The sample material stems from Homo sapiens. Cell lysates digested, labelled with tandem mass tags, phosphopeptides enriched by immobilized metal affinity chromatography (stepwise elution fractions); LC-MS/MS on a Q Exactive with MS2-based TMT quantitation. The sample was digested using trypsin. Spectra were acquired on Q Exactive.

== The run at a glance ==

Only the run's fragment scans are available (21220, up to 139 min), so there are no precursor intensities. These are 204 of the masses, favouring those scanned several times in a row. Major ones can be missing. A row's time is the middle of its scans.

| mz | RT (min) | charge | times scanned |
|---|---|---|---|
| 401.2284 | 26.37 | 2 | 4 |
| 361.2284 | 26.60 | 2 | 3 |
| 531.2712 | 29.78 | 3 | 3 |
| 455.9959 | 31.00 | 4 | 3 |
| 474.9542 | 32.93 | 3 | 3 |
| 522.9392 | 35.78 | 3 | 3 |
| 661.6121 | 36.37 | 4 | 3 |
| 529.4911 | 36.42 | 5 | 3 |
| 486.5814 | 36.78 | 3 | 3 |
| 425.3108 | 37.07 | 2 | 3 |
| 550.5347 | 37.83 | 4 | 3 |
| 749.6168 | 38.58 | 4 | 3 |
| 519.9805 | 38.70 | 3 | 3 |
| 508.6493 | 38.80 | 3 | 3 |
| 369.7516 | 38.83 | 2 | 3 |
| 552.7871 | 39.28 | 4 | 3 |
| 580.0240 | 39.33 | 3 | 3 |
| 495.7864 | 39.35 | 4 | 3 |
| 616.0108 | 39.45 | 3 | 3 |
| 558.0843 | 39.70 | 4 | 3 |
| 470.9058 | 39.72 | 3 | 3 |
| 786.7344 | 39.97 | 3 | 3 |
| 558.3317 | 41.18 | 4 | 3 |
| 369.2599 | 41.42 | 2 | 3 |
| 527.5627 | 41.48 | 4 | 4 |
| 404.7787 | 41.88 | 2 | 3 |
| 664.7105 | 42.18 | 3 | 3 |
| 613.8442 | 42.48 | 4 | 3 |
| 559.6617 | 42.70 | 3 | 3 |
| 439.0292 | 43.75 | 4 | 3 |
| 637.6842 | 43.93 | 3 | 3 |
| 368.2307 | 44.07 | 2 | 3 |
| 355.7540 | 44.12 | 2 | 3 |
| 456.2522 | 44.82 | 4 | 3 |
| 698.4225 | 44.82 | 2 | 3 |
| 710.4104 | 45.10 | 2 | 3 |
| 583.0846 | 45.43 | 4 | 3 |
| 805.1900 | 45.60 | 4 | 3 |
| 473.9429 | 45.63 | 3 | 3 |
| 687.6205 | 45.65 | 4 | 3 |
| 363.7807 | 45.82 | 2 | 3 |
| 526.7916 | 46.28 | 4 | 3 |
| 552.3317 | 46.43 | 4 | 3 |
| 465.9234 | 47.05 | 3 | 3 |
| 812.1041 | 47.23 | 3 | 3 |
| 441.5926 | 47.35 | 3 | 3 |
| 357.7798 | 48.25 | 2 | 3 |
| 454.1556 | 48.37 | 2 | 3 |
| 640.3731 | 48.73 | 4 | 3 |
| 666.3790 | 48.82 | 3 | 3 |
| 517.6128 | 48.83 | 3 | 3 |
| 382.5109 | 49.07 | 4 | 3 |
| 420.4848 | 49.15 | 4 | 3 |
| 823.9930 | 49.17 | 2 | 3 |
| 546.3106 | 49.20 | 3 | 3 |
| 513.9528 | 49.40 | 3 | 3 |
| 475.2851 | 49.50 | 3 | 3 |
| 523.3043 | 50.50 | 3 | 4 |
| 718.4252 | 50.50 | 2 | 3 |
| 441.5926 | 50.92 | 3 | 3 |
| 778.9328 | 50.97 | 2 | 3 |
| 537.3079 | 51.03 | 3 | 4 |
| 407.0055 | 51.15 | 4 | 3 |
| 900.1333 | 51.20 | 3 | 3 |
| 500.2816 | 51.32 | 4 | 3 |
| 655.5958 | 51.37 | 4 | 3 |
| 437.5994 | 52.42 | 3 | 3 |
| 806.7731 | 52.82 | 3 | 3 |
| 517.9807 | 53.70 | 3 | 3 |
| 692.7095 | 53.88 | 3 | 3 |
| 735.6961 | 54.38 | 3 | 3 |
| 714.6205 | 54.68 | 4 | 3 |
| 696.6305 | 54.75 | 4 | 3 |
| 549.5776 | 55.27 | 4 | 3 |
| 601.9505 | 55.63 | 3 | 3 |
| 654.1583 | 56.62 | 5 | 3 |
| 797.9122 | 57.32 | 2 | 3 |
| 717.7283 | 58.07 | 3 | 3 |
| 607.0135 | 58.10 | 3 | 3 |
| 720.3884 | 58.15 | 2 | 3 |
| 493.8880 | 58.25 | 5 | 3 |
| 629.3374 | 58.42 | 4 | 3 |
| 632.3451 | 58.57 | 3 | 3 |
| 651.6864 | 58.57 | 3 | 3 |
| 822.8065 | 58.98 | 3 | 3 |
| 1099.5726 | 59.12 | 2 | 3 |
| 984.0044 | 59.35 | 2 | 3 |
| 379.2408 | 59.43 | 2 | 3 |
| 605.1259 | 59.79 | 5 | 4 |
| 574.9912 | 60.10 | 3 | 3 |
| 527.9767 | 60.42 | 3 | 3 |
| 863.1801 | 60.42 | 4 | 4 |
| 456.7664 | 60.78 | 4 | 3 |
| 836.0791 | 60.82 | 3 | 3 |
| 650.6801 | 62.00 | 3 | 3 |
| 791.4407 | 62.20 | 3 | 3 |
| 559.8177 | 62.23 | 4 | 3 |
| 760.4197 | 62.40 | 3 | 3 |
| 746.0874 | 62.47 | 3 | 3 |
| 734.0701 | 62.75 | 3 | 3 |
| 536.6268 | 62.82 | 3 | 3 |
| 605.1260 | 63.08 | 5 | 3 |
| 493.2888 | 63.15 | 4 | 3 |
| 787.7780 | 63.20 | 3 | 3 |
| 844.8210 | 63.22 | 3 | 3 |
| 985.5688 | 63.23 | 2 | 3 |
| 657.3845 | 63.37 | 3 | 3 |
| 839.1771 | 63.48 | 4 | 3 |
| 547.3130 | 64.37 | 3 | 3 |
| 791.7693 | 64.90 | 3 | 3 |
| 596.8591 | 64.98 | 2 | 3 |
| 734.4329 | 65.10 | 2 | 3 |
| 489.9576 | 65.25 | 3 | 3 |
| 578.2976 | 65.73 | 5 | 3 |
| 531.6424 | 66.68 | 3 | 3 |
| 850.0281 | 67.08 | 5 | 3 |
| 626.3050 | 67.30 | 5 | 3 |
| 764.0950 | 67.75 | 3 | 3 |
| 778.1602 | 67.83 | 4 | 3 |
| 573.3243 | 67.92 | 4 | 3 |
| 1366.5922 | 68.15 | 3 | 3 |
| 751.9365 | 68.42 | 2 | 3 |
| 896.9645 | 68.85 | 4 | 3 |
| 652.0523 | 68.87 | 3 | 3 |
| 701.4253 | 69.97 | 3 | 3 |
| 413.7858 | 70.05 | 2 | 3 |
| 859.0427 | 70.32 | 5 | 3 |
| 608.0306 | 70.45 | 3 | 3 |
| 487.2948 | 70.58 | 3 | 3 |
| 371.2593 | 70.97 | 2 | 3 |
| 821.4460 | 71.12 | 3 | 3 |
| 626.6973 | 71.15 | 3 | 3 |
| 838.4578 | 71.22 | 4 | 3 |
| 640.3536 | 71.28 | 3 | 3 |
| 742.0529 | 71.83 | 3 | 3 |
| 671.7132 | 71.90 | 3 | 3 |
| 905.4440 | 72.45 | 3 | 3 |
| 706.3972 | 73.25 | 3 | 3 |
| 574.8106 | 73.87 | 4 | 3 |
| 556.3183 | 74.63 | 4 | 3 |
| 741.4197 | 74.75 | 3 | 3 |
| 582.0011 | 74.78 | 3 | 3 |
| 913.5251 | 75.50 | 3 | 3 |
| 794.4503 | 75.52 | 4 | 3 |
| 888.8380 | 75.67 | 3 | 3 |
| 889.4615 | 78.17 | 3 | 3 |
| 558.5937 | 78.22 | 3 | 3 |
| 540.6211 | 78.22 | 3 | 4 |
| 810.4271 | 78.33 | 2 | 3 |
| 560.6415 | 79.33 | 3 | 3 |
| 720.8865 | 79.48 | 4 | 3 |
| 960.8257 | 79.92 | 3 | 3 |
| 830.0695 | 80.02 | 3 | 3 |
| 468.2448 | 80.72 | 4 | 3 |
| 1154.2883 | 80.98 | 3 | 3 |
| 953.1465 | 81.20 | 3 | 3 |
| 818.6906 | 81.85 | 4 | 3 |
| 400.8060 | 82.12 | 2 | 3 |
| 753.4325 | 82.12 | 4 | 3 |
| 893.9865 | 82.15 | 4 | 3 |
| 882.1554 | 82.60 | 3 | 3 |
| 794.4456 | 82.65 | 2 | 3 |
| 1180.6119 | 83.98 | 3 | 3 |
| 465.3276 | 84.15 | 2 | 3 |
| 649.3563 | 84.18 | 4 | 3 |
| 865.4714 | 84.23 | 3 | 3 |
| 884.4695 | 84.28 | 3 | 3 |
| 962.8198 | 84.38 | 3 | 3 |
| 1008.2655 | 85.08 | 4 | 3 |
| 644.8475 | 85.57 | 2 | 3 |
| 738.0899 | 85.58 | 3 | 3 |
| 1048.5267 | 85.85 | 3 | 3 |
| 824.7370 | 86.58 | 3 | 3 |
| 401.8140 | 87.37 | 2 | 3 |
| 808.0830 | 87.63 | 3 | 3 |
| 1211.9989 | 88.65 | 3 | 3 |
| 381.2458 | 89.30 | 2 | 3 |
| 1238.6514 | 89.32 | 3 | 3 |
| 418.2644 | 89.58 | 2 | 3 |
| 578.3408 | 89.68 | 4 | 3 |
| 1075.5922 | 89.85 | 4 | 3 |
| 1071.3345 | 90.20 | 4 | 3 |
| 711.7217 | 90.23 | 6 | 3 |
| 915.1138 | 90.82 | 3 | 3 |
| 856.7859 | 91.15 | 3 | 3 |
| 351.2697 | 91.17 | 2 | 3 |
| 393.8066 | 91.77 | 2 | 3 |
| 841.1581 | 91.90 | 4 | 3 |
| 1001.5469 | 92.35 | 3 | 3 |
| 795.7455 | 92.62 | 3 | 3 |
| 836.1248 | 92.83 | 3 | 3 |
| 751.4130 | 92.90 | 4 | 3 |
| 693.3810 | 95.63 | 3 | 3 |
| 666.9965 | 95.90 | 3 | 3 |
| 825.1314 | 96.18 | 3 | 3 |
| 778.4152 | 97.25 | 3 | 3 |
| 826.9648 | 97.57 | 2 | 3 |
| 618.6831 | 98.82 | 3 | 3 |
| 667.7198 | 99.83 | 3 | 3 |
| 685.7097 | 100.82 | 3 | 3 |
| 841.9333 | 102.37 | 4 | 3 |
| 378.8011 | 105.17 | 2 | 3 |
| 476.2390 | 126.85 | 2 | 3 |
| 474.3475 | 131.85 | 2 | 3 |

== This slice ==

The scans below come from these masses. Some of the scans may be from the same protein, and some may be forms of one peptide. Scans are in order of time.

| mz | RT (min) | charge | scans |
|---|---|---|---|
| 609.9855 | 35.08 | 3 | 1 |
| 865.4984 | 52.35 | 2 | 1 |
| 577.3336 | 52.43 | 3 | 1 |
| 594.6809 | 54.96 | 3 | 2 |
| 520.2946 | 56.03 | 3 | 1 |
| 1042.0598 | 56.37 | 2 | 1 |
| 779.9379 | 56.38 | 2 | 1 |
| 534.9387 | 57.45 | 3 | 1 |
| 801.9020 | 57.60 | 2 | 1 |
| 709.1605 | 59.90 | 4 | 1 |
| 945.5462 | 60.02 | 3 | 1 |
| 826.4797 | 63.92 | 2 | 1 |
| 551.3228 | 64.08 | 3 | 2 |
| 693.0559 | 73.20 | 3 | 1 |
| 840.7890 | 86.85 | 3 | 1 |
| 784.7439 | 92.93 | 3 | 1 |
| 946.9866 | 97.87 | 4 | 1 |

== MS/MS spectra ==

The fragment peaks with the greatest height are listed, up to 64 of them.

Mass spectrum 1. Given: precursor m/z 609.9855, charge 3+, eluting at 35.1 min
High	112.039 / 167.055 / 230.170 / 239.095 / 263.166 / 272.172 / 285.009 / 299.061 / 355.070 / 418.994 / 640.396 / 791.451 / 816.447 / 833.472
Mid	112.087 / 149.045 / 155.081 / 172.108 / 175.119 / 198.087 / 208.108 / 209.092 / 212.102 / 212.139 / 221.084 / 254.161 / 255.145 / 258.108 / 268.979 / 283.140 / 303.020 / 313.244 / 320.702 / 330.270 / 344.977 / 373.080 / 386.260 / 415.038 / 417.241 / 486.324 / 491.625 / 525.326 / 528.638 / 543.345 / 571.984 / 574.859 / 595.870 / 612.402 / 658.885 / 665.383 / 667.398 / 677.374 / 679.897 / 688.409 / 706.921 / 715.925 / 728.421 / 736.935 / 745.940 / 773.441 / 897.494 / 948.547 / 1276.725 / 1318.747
Ion assignments: 175.119 (y1); 272.172 (y2); 525.326 (y4); 263.166 (y4 2+); 258.108 (b2); 897.494 (b6); 254.161 (y2-H2O); 255.145 (y2-NH3); 665.383 (y6-H3PO4); 833.472 (y8-H3PO4); 417.241 (y8-H3PO4 2+); 595.870 (y9-H3PO4 2+); 688.409 (y11-H3PO4 2+); 736.935 (y12-H3PO4 2+); 112.087 (imm. R-NH3); 230.170 (tag ion)
Rank 1: [Acetyl]-SQPGQK[TMT6plex]PAAS[Phospho]PRPR, probability 0.99
Source protein: Isoform 5 of Calpastatin (CAST, P20810-5)

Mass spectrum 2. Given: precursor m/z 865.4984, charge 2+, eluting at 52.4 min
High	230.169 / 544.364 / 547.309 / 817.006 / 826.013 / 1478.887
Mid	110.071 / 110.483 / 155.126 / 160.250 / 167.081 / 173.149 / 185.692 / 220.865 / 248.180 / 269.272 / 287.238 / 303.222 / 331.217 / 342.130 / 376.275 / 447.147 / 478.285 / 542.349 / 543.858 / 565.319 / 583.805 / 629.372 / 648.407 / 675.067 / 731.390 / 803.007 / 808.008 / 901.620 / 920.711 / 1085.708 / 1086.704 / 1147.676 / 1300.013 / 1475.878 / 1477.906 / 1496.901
Ion assignments: 376.275 (y1); 544.364 (y3); 901.620 (y4); 1085.708 (y6); 331.217 (b1); 478.285 (b2); 547.309 (b3-H3PO4); 731.390 (b5-H3PO4); 303.222 (a1); 542.349 (internal PSK[TMT6plex]); 230.169 (tag ion)
Rank 1: [TMT6plex]-TFS[Phospho]PSK[TMT6plex]PAK[TMT6plex], probability 0.85; alternatively [TMT6plex]-TFSPS[Phospho]K[TMT6plex]PAK[TMT6plex], probability 0.10
Same sequence; the site is what is uncertain.
Source protein: Vacuolar fusion protein CCZ1 homolog (CCZ1, P86791)

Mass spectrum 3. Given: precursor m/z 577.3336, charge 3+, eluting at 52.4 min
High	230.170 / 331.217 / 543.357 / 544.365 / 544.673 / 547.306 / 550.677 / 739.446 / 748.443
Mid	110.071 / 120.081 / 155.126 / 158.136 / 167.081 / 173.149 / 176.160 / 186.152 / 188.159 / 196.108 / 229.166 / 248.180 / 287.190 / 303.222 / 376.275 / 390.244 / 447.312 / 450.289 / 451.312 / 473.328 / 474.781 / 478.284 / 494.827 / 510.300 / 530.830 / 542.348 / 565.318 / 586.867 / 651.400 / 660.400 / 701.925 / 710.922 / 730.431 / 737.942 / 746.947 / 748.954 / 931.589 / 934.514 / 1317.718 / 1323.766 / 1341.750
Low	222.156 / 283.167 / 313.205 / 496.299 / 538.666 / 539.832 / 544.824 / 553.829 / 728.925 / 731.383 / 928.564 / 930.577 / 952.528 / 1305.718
Same neutral mass as scan 2, at another charge and at about the same time. Shared peaks include scan 2's b1, b2, y1 and y3.
Ion assignments: 376.275 (y1); 447.312 (y2); 544.365 (y3); 451.312 (y4 2+); 494.827 (y5 2+); 543.357 (y6 2+); 331.217 (b1); 478.284 (b2); 651.400 (y8-H3PO4 2+); 547.306 (b3-H3PO4); 731.383 (b5-H3PO4); 544.824 (b6-H3PO4 2+); 303.222 (a1); 450.289 (a2); 544.673 (parent-H3PO4 3+); 542.348 (internal PSK[TMT6plex]); 120.081 (imm. F); 230.170 (tag ion)
Rank 1: [TMT6plex]-TFS[Phospho]PSK[TMT6plex]PAK[TMT6plex], probability 0.98
Source protein: Vacuolar fusion protein CCZ1 homolog (CCZ1, P86791)

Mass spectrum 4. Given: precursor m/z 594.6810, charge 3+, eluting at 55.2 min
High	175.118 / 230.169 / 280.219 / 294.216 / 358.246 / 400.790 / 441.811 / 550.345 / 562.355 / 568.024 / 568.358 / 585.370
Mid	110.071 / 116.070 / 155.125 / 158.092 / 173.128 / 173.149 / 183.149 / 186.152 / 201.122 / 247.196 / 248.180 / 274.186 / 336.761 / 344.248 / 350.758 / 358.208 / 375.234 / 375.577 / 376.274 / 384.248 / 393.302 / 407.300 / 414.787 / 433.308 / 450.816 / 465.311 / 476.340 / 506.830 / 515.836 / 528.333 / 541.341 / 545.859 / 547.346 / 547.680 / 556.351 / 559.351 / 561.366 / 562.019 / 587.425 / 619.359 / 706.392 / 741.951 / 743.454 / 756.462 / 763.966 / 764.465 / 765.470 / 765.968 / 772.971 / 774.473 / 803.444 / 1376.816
Ion assignments: 175.118 (y1); 274.186 (y2); 375.234 (y3); 585.370 (y5); 587.425 (b1); 294.216 (b1 2+); 358.246 (b2 2+); 414.787 (b3 2+); 465.311 (b4 2+); 515.836 (b5 2+); 158.092 (y1-NH3); 358.208 (y3-NH3); 506.830 (b5-H2O 2+); 550.345 (b6-H3PO4 2+); 562.019 (parent-H3PO4 3+); 230.169 (tag ion)
Rank 1: [TMT6plex]-K[TMT6plex]QITTS[Phospho]PITVR, probability 0.80; alternatively [TMT6plex]-K[TMT6plex]QITT[Phospho]SPITVR, probability 0.15
Same sequence; the site is what is uncertain.
Source protein: Serine/threonine-protein kinase LATS1 (LATS1, O95835)

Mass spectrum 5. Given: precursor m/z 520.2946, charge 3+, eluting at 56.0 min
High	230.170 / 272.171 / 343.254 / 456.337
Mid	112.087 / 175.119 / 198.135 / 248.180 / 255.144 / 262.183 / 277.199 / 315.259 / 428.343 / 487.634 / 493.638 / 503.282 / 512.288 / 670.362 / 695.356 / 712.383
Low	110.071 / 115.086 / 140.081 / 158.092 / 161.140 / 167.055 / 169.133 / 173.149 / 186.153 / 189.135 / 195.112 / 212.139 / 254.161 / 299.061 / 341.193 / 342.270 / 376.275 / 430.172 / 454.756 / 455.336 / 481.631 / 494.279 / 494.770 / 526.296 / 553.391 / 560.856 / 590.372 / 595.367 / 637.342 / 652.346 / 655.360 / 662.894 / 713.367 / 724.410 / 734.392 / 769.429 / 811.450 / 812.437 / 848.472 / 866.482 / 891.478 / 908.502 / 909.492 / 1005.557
Ion assignments: 175.119 (y1); 272.171 (y2); 343.254 (b1); 456.337 (b2); 553.391 (b3); 560.856 (b9 2+); 158.092 (y1-NH3); 254.161 (y2-H2O); 255.144 (y2-NH3); 341.193 (y3-H3PO4); 655.360 (y6-H3PO4); 712.383 (y7-H3PO4); 811.450 (y8-H3PO4); 908.502 (y9-H3PO4); 454.756 (y9-H3PO4 2+); 1005.557 (y10-H3PO4); 503.282 (y10-H3PO4 2+); 595.367 (b10-H3PO4 2+); 315.259 (a1); 428.343 (a2); 487.634 (parent-H3PO4 3+); 195.112 (internal PP); 112.087 (imm. R-NH3); 230.170 (tag ion)
Rank 1: [TMT6plex]-LLPPVGTGRS[Phospho]PR, probability 0.99
Source protein: Uridine-cytidine kinase-like 1 (UCKL1, Q9NWZ5)

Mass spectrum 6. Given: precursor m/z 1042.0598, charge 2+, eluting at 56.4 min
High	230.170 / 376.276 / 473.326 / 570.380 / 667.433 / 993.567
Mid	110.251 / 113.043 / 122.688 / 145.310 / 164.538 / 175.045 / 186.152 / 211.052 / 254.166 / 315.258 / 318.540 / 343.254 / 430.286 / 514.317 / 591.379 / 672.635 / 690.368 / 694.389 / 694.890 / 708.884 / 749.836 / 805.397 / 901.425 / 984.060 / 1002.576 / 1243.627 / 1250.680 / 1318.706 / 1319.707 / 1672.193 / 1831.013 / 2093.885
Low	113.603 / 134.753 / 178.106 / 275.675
Ion assignments: 376.276 (y1); 473.326 (y2); 570.380 (y3); 667.433 (y4); 343.254 (b1); 430.286 (b2); 690.368 (b4); 805.397 (b5); 1318.706 (b8-H3PO4); 315.258 (a1); 230.170 (tag ion); 1319.707 (b8-H3PO4 iso1)
Rank 1: [TMT6plex]-LSMEDSK[TMT6plex]S[Phospho]PPPK[TMT6plex], probability 0.75; alternatively [TMT6plex]-LSMEDS[Phospho]K[TMT6plex]SPPPK[TMT6plex], probability 0.25
Same sequence; the site is what is uncertain.
Source protein: Regulation of nuclear pre-mRNA domain-containing protein 1B (RPRD1B, Q9NQG5)

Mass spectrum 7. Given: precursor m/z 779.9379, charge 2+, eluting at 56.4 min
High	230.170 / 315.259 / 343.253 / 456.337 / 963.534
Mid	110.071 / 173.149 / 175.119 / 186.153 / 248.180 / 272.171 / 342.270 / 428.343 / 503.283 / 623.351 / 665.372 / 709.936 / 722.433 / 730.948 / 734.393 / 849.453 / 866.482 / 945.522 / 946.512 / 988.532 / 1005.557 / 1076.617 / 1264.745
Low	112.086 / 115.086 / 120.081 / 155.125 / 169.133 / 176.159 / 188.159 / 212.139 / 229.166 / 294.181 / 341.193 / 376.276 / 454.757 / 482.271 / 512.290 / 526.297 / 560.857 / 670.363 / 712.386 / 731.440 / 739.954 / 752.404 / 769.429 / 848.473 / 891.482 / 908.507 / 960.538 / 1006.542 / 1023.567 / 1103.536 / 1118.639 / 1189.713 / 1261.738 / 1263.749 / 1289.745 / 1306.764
Same neutral mass as scan 5, in a different charge state and at about the same time. Shared peaks include scan 5's b1, b2, b9 2+, y1 and y2.
Ion assignments: 175.119 (y1); 272.171 (y2); 1103.536 (y10); 343.253 (b1); 456.337 (b2); 560.857 (b9 2+); 341.193 (y3-H3PO4); 712.386 (y7-H3PO4); 908.507 (y9-H3PO4); 454.757 (y9-H3PO4 2+); 1005.557 (y10-H3PO4); 503.283 (y10-H3PO4 2+); 1118.639 (y11-H3PO4); 1189.713 (b10-H3PO4); 315.259 (a1); 428.343 (a2); 730.948 (parent-H3PO4 2+); 294.181 (internal PPV); 112.086 (imm. R-NH3); 230.170 (tag ion)
Rank 1: [TMT6plex]-LLPPVGTGRS[Phospho]PR, probability 0.98
Source protein: Uridine-cytidine kinase-like 1 (UCKL1, Q9NWZ5)

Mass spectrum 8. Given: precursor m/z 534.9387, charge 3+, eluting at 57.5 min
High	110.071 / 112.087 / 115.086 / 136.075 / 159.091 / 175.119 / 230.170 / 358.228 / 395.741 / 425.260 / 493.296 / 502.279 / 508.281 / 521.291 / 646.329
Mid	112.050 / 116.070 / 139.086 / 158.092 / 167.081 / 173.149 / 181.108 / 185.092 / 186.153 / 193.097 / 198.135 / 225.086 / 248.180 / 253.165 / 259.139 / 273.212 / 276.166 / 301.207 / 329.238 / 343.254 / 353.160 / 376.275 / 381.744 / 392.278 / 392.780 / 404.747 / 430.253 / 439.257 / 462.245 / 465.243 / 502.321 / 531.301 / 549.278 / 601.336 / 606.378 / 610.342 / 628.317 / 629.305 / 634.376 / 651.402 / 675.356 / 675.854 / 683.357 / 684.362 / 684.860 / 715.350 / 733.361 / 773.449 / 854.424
Ion assignments: 175.119 (y1); 276.166 (y2); 462.245 (y3); 549.278 (y4); 646.329 (y5); 301.207 (b1); 358.228 (b2); 521.291 (b3); 634.376 (b4); 395.741 (b5 2+); 158.092 (y1-NH3); 259.139 (y2-NH3); 628.317 (y5-H2O); 629.305 (y5-NH3); 715.350 (y6-H3PO4); 773.449 (b5-NH3); 430.253 (b6-H3PO4 2+); 273.212 (a1); 493.296 (a3); 606.378 (a4); 502.279 (parent-H3PO4 3+); 167.081 (internal PS-H2O); 185.092 (internal PS); 112.087 (imm. R-NH3); 136.075 (imm. Y); 159.091 (imm. W); 230.170 (tag ion)
Rank 1: [TMT6plex]-AGYLRS[Phospho]PSWTR, probability 0.99
Source protein: Dysbindin domain-containing protein 1 (DBNDD1, Q9H9R9)

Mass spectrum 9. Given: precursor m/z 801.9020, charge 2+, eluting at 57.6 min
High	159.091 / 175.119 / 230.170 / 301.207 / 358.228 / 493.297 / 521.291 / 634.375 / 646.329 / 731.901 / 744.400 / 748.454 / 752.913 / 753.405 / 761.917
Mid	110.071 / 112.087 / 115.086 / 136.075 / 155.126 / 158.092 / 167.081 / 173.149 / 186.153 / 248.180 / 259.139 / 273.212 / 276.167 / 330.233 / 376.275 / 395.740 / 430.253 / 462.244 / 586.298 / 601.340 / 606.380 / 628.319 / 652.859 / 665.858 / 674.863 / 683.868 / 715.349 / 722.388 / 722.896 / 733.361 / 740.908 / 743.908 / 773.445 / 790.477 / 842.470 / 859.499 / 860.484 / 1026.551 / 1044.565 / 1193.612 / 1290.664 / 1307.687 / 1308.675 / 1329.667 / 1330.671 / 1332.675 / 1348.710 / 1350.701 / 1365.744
Same neutral mass as scan 8, in a different charge state and at about the same time. Shared peaks include that scan's b2, b3, b4, b5 2+, y1, y2, y3 and y5.
Ion assignments: 175.119 (y1); 276.167 (y2); 462.244 (y3); 646.329 (y5); 301.207 (b1); 358.228 (b2); 521.291 (b3); 634.375 (b4); 790.477 (b5); 395.740 (b5 2+); 158.092 (y1-NH3); 259.139 (y2-NH3); 628.319 (y5-H2O); 715.349 (y6-H3PO4); 773.445 (b5-NH3); 859.499 (b6-H3PO4); 430.253 (b6-H3PO4 2+); 665.858 (b10-H3PO4 2+); 273.212 (a1); 330.233 (a2); 493.297 (a3); 606.380 (a4); 752.913 (parent-H3PO4 2+); 112.087 (imm. R-NH3); 136.075 (imm. Y); 159.091 (imm. W); 230.170 (tag ion)
Rank 1: [TMT6plex]-AGYLRS[Phospho]PSWTR, probability 0.99
Source protein: Dysbindin domain-containing protein 1 (DBNDD1, Q9H9R9)

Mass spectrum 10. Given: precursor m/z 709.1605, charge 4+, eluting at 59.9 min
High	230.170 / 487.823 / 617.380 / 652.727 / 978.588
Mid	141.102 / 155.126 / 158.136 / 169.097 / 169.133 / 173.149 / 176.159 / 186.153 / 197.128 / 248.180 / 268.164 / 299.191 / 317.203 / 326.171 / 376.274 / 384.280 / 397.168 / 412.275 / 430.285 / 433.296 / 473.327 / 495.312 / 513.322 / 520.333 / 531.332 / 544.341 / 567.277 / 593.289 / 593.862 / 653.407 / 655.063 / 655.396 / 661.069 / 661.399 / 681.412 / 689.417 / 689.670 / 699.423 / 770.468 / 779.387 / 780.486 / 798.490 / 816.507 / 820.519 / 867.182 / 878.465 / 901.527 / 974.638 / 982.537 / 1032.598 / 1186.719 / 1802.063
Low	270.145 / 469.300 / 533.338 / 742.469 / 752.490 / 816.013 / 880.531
Ion assignments: 376.274 (y1); 433.296 (y2); 520.333 (y3); 617.380 (y4); 974.638 (y5); 487.823 (y5 2+); 1186.719 (y7); 593.862 (y7 2+); 816.013 (y9 2+); 544.341 (y9 3+); 880.531 (y10 2+); 978.588 (y12 2+); 652.727 (y12 3+); 397.168 (b1); 779.387 (b5); 878.465 (b6); 412.275 (b2-H3PO4); 513.322 (b3-H3PO4); 593.289 (b3-H2O); 681.412 (b5-H3PO4); 780.486 (b6-H3PO4); 268.164 (internal PAV); 270.145 (internal TPA); 326.171 (internal PVE); 230.170 (tag ion)
Rank 1: [TMT6plex]-S[Phospho]LTPAVPVESK[TMT6plex]PDK[TMT6plex]PSGK[TMT6plex], probability 0.55; alternatively [TMT6plex]-SLT[Phospho]PAVPVESK[TMT6plex]PDK[TMT6plex]PSGK[TMT6plex], probability 0.40
Same sequence; the site is what is uncertain.
Source protein: Isoform 5 of Calpastatin (CAST, P20810-5) (or a close relative)

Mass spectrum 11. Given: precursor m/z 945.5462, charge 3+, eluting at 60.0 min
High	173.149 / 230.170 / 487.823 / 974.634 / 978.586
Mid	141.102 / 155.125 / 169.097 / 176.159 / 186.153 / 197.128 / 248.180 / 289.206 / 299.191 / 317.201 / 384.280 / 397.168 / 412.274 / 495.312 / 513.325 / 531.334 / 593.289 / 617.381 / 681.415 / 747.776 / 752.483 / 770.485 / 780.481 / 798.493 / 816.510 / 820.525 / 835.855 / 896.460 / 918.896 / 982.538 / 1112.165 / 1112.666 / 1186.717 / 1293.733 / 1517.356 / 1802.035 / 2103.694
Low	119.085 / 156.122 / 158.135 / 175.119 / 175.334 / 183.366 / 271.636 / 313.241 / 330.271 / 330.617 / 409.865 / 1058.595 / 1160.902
Ion assignments: 617.381 (y4); 974.634 (y5); 487.823 (y5 2+); 1186.717 (y7); 978.586 (y12 2+); 1112.165 (y15 2+); 397.168 (b1); 412.274 (b2-H3PO4); 513.325 (b3-H3PO4); 593.289 (b3-H2O); 681.415 (b5-H3PO4); 780.481 (b6-H3PO4); 230.170 (tag ion); 1112.666 (y15 2+ iso1)
Rank 1: [TMT6plex]-S[Phospho]LTPAVPVESK[TMT6plex]PDK[TMT6plex]PSGK[TMT6plex] with an M+1 precursor, probability 0.90
Source protein: Isoform 5 of Calpastatin (CAST, P20810-5) (or a close relative)

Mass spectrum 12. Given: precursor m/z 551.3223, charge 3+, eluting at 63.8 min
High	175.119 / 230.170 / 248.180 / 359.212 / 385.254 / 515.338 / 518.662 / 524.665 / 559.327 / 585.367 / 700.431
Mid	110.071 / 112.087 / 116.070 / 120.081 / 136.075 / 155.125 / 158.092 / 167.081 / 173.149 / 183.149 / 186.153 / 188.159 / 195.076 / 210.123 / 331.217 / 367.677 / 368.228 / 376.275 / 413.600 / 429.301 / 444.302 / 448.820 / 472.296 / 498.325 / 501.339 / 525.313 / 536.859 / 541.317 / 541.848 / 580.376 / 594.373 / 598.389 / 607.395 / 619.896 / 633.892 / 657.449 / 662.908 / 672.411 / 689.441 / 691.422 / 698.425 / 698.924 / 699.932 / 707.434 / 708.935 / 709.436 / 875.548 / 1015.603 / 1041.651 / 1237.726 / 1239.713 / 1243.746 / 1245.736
Ion assignments: 175.119 (y1); 385.254 (y3); 359.212 (b1); 472.296 (b2); 559.327 (b3); 672.411 (b4); 515.338 (b5 2+); 158.092 (y1-NH3); 368.228 (y3-NH3); 525.313 (y5-H3PO4); 498.325 (y7-H3PO4 2+); 598.389 (y9-H3PO4 2+); 541.317 (b3-H2O); 541.848 (b6-H2O 2+); 585.367 (b7-H3PO4 2+); 633.892 (b8-H3PO4 2+); 331.217 (a1); 444.302 (a2); 518.662 (parent-H3PO4 3+); 429.301 (internal K[TMT6plex]A); 112.087 (imm. R-NH3); 230.170 (tag ion)
Rank 1: [TMT6plex]-ELSLK[TMT6plex]AS[Phospho]PLR, probability 0.99
Source protein: RNA N(6)-adenosine-methyltransferase METTL16 (METTL16, Q86W50)

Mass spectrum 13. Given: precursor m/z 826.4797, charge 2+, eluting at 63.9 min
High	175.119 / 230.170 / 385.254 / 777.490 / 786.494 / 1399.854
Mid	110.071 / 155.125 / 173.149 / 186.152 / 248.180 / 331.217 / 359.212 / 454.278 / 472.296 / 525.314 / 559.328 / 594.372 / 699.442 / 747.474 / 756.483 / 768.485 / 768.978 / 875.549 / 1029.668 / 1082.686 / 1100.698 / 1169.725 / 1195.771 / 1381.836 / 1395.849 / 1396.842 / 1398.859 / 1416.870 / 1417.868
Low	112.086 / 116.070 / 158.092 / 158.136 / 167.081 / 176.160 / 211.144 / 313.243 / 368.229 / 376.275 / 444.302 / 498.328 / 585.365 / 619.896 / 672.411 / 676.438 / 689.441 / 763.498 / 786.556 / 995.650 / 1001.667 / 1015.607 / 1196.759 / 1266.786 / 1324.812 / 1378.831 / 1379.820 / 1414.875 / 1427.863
The same neutral mass as scan 12, at another charge and at about the same time. The peaks in common include that scan's b1, b2, b3, b4, y1 and y3.
Ion assignments: 175.119 (y1); 385.254 (y3); 359.212 (b1); 472.296 (b2); 559.328 (b3); 672.411 (b4); 1029.668 (b5); 1100.698 (b6); 158.092 (y1-NH3); 368.229 (y3-NH3); 525.314 (y5-H3PO4); 995.650 (y7-H3PO4); 498.328 (y7-H3PO4 2+); 1195.771 (y9-H3PO4); 1082.686 (b6-H2O); 1169.725 (b7-H3PO4); 585.365 (b7-H3PO4 2+); 1266.786 (b8-H3PO4); 331.217 (a1); 444.302 (a2); 1001.667 (a5); 777.490 (parent-H3PO4 2+); 211.144 (internal PL); 112.086 (imm. R-NH3); 230.170 (tag ion)
Rank 1: [TMT6plex]-ELSLK[TMT6plex]AS[Phospho]PLR, probability 0.99
Source protein: RNA N(6)-adenosine-methyltransferase METTL16 (METTL16, Q86W50)

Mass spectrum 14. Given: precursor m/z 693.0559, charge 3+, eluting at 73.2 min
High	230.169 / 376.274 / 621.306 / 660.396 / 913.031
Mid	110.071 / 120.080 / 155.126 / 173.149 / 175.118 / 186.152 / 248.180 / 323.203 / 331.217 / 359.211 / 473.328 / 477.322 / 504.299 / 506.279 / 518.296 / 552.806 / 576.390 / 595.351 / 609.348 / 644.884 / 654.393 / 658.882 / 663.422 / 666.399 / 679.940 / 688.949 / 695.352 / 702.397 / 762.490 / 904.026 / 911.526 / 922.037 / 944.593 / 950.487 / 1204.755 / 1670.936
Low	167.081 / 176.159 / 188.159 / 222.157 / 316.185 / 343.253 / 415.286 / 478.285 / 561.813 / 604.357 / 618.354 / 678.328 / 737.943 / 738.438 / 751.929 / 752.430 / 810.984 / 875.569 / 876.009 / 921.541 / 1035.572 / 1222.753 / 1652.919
Ion assignments: 376.274 (y1); 477.322 (y2); 576.390 (y3); 663.422 (y4); 762.490 (y5); 875.569 (y6); 359.211 (b1); 506.279 (b2); 621.306 (b3); 678.328 (b4); 518.296 (b5 2+); 944.593 (y7-H3PO4); 679.940 (y9-H3PO4 2+); 810.984 (y11-H3PO4 2+); 552.806 (b6-H3PO4 2+); 609.348 (b7-H3PO4 2+); 658.882 (b8-H3PO4 2+); 702.397 (b9-H3PO4 2+); 751.929 (b10-H3PO4 2+); 331.217 (a1); 478.285 (a2); 660.396 (parent-H3PO4 3+); 415.286 (internal GK[TMT6plex]); 120.080 (imm. F); 230.169 (tag ion); 752.430 (b10-H3PO4 2+ iso1)
Rank 1: [TMT6plex]-EFDGK[TMT6plex]S[Phospho]LVSVTK[TMT6plex], probability 0.99
Source protein: Heat shock protein HSP 90-beta (HSP90AB1, P08238) (or a close relative)

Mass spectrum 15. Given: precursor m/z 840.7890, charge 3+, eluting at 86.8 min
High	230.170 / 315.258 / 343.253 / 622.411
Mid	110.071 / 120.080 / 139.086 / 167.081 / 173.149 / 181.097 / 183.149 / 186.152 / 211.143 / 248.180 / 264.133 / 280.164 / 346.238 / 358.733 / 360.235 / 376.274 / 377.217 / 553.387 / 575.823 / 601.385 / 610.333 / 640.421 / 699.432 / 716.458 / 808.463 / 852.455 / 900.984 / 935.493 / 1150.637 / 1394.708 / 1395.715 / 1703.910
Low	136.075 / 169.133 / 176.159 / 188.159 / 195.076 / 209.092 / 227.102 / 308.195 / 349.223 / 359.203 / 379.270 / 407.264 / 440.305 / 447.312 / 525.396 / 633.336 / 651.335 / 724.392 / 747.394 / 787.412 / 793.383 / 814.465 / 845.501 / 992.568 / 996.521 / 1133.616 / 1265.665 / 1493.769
Ion assignments: 376.274 (y1); 716.458 (y4); 358.733 (y4 2+); 845.501 (y5); 992.568 (y6); 1150.637 (y8); 575.823 (y8 2+); 1265.665 (y9); 633.336 (y9 2+); 1394.708 (y10); 1493.769 (y11); 747.394 (y11 2+); 1703.910 (y13); 852.455 (y13 2+); 900.984 (y14 2+); 343.253 (b1); 440.305 (b2); 553.387 (b3); 699.432 (y4-NH3); 1133.616 (y8-NH3); 935.493 (y15-H3PO4 2+); 622.411 (b4-H3PO4); 315.258 (a1); 525.396 (a3); 183.149 (internal PL-CO); 209.092 (internal EP-H2O); 211.143 (internal PL); 227.102 (internal EP); 308.195 (internal PPL); 407.264 (internal PPLV); 651.335 (internal PPLVED); 120.080 (imm. F); 230.170 (tag ion); 1395.715 (y10 iso1)
Rank 1: [TMT6plex]-LPLS[Phospho]PPLVEDSAFEPSRK[TMT6plex], probability 0.99
Source protein: Molybdopterin synthase catalytic subunit (MOCS2, O96007)

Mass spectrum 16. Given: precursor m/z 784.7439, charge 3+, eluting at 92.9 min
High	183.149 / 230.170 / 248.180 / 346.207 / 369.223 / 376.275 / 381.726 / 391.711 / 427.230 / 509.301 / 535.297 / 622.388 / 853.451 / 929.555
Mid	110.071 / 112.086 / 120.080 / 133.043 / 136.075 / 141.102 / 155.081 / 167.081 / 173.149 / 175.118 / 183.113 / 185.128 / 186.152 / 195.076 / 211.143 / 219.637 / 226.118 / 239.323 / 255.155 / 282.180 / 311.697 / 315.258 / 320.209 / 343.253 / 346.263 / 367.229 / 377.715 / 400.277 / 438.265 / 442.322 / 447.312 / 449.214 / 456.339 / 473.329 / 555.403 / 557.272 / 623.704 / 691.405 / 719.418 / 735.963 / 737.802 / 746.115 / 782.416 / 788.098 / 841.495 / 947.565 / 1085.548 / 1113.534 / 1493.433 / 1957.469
Ion assignments: 175.118 (y1); 369.223 (y3); 367.229 (b1); 438.265 (b2); 219.637 (b2 2+); 509.301 (b3); 255.155 (b3 2+); 622.388 (b4); 311.697 (b4 2+); 782.416 (b5); 391.711 (b5 2+); 853.451 (b6); 427.230 (b6 2+); 1113.534 (b8); 557.272 (b8 2+); 535.297 (y5-H3PO4); 719.418 (y7-H3PO4); 929.555 (y9-H3PO4); 183.149 (internal LP-CO); 185.128 (internal AL); 211.143 (internal LP); 282.180 (internal PLA); 110.071 (imm. H); 112.086 (imm. R-NH3); 133.043 (imm. C(cam)); 230.170 (tag ion)
Rank 1: [TMT6plex]-HAALC[Carbamidomethyl]AMEVLPLALPS[Phospho]PPR, probability 0.99
Source protein: ATPase family AAA domain-containing protein 2B (ATAD2B, Q9ULI0)

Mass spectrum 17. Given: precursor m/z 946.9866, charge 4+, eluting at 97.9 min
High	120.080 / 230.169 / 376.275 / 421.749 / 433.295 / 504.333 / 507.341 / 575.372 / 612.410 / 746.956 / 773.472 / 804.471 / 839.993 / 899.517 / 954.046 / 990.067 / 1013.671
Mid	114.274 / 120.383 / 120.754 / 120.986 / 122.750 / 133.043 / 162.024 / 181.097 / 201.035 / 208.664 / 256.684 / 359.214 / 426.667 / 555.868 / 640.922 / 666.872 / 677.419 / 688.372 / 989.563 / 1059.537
Ion assignments: 376.275 (y1); 433.295 (y2); 504.333 (y3); 575.372 (y4); 773.472 (y6); 359.214 (b1); 1013.671 (b5); 507.341 (b5 2+); 555.868 (b6 2+); 612.410 (b7 2+); 640.922 (b8 2+); 746.956 (b10 2+); 804.471 (b11 2+); 839.993 (b12 2+); 954.046 (b14 2+); 989.563 (b15 2+); 421.749 (y7-H3PO4 2+); 899.517 (y8-H3PO4); 1059.537 (y9-H3PO4); 120.080 (imm. F); 133.043 (imm. C(cam)); 230.169 (tag ion); 990.067 (b15 2+ iso1)
Rank 1: [TMT6plex]-ELLAK[TMT6plex]PIGPDDAIDALSSDFTC[Carbamidomethyl]GS[Phospho]PTAAGK[TMT6plex], probability 0.99
Source protein: Isoform 5 of Calpastatin (CAST, P20810-5) (or a close relative)

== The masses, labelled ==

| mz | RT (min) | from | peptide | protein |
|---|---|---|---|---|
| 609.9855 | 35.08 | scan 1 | [Acetyl]-SQPGQK[TMT6plex]PAAS[Phospho]PRPR | CAST |
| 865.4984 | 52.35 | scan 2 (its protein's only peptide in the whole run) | [TMT6plex]-TFS[Phospho]PSK[TMT6plex]PAK[TMT6plex] (site uncertain) | CCZ1 (rests on one peptide) |
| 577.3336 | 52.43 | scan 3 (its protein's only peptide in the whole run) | [TMT6plex]-TFS[Phospho]PSK[TMT6plex]PAK[TMT6plex] | CCZ1 (rests on one peptide) |
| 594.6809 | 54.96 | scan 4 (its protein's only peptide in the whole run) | [TMT6plex]-K[TMT6plex]QITTS[Phospho]PITVR (site uncertain) | LATS1 (rests on one peptide) |
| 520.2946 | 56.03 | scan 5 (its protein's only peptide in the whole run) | [TMT6plex]-LLPPVGTGRS[Phospho]PR | UCKL1 (rests on one peptide) |
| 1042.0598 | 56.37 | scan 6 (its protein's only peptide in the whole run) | [TMT6plex]-LSMEDSK[TMT6plex]S[Phospho]PPPK[TMT6plex] (site uncertain) | RPRD1B (rests on one peptide) |
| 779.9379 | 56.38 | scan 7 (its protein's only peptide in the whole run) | [TMT6plex]-LLPPVGTGRS[Phospho]PR | UCKL1 (rests on one peptide) |
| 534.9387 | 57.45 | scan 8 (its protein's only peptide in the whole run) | [TMT6plex]-AGYLRS[Phospho]PSWTR | DBNDD1 (rests on one peptide) |
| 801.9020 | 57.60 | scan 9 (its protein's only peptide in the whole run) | [TMT6plex]-AGYLRS[Phospho]PSWTR | DBNDD1 (rests on one peptide) |
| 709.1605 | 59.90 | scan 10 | [TMT6plex]-S[Phospho]LTPAVPVESK[TMT6plex]PDK[TMT6plex]PSGK[TMT6plex] (site uncertain) | CAST (or a close relative) |
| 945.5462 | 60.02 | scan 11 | [TMT6plex]-S[Phospho]LTPAVPVESK[TMT6plex]PDK[TMT6plex]PSGK[TMT6plex] with an M+1 precursor | CAST (or a close relative) |
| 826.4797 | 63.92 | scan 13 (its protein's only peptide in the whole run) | [TMT6plex]-ELSLK[TMT6plex]AS[Phospho]PLR | METTL16 (rests on one peptide) |
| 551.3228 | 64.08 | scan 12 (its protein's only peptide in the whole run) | [TMT6plex]-ELSLK[TMT6plex]AS[Phospho]PLR | METTL16 (rests on one peptide) |
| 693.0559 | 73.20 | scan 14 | [TMT6plex]-EFDGK[TMT6plex]S[Phospho]LVSVTK[TMT6plex] | HSP90AB1 (or a close relative) |
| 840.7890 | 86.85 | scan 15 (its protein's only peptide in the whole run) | [TMT6plex]-LPLS[Phospho]PPLVEDSAFEPSRK[TMT6plex] | MOCS2 (rests on one peptide) |
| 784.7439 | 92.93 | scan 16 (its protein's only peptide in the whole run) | [TMT6plex]-HAALC[Carbamidomethyl]AMEVLPLALPS[Phospho]PPR | ATAD2B (rests on one peptide) |
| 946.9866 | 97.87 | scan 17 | [TMT6plex]-ELLAK[TMT6plex]PIGPDDAIDALSSDFTC[Carbamidomethyl]GS[Phospho]PTAAGK[TMT6plex] | CAST (or a close relative) |

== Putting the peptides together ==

- Scans 1, 10, 11 and 17: 3 peptides of Isoform 5 of Calpastatin (CAST, P20810-5). These scans cover residues 2-15, 194-211 and 268-297 of its 756 residues. 2 of the peptides could also come from a close relative.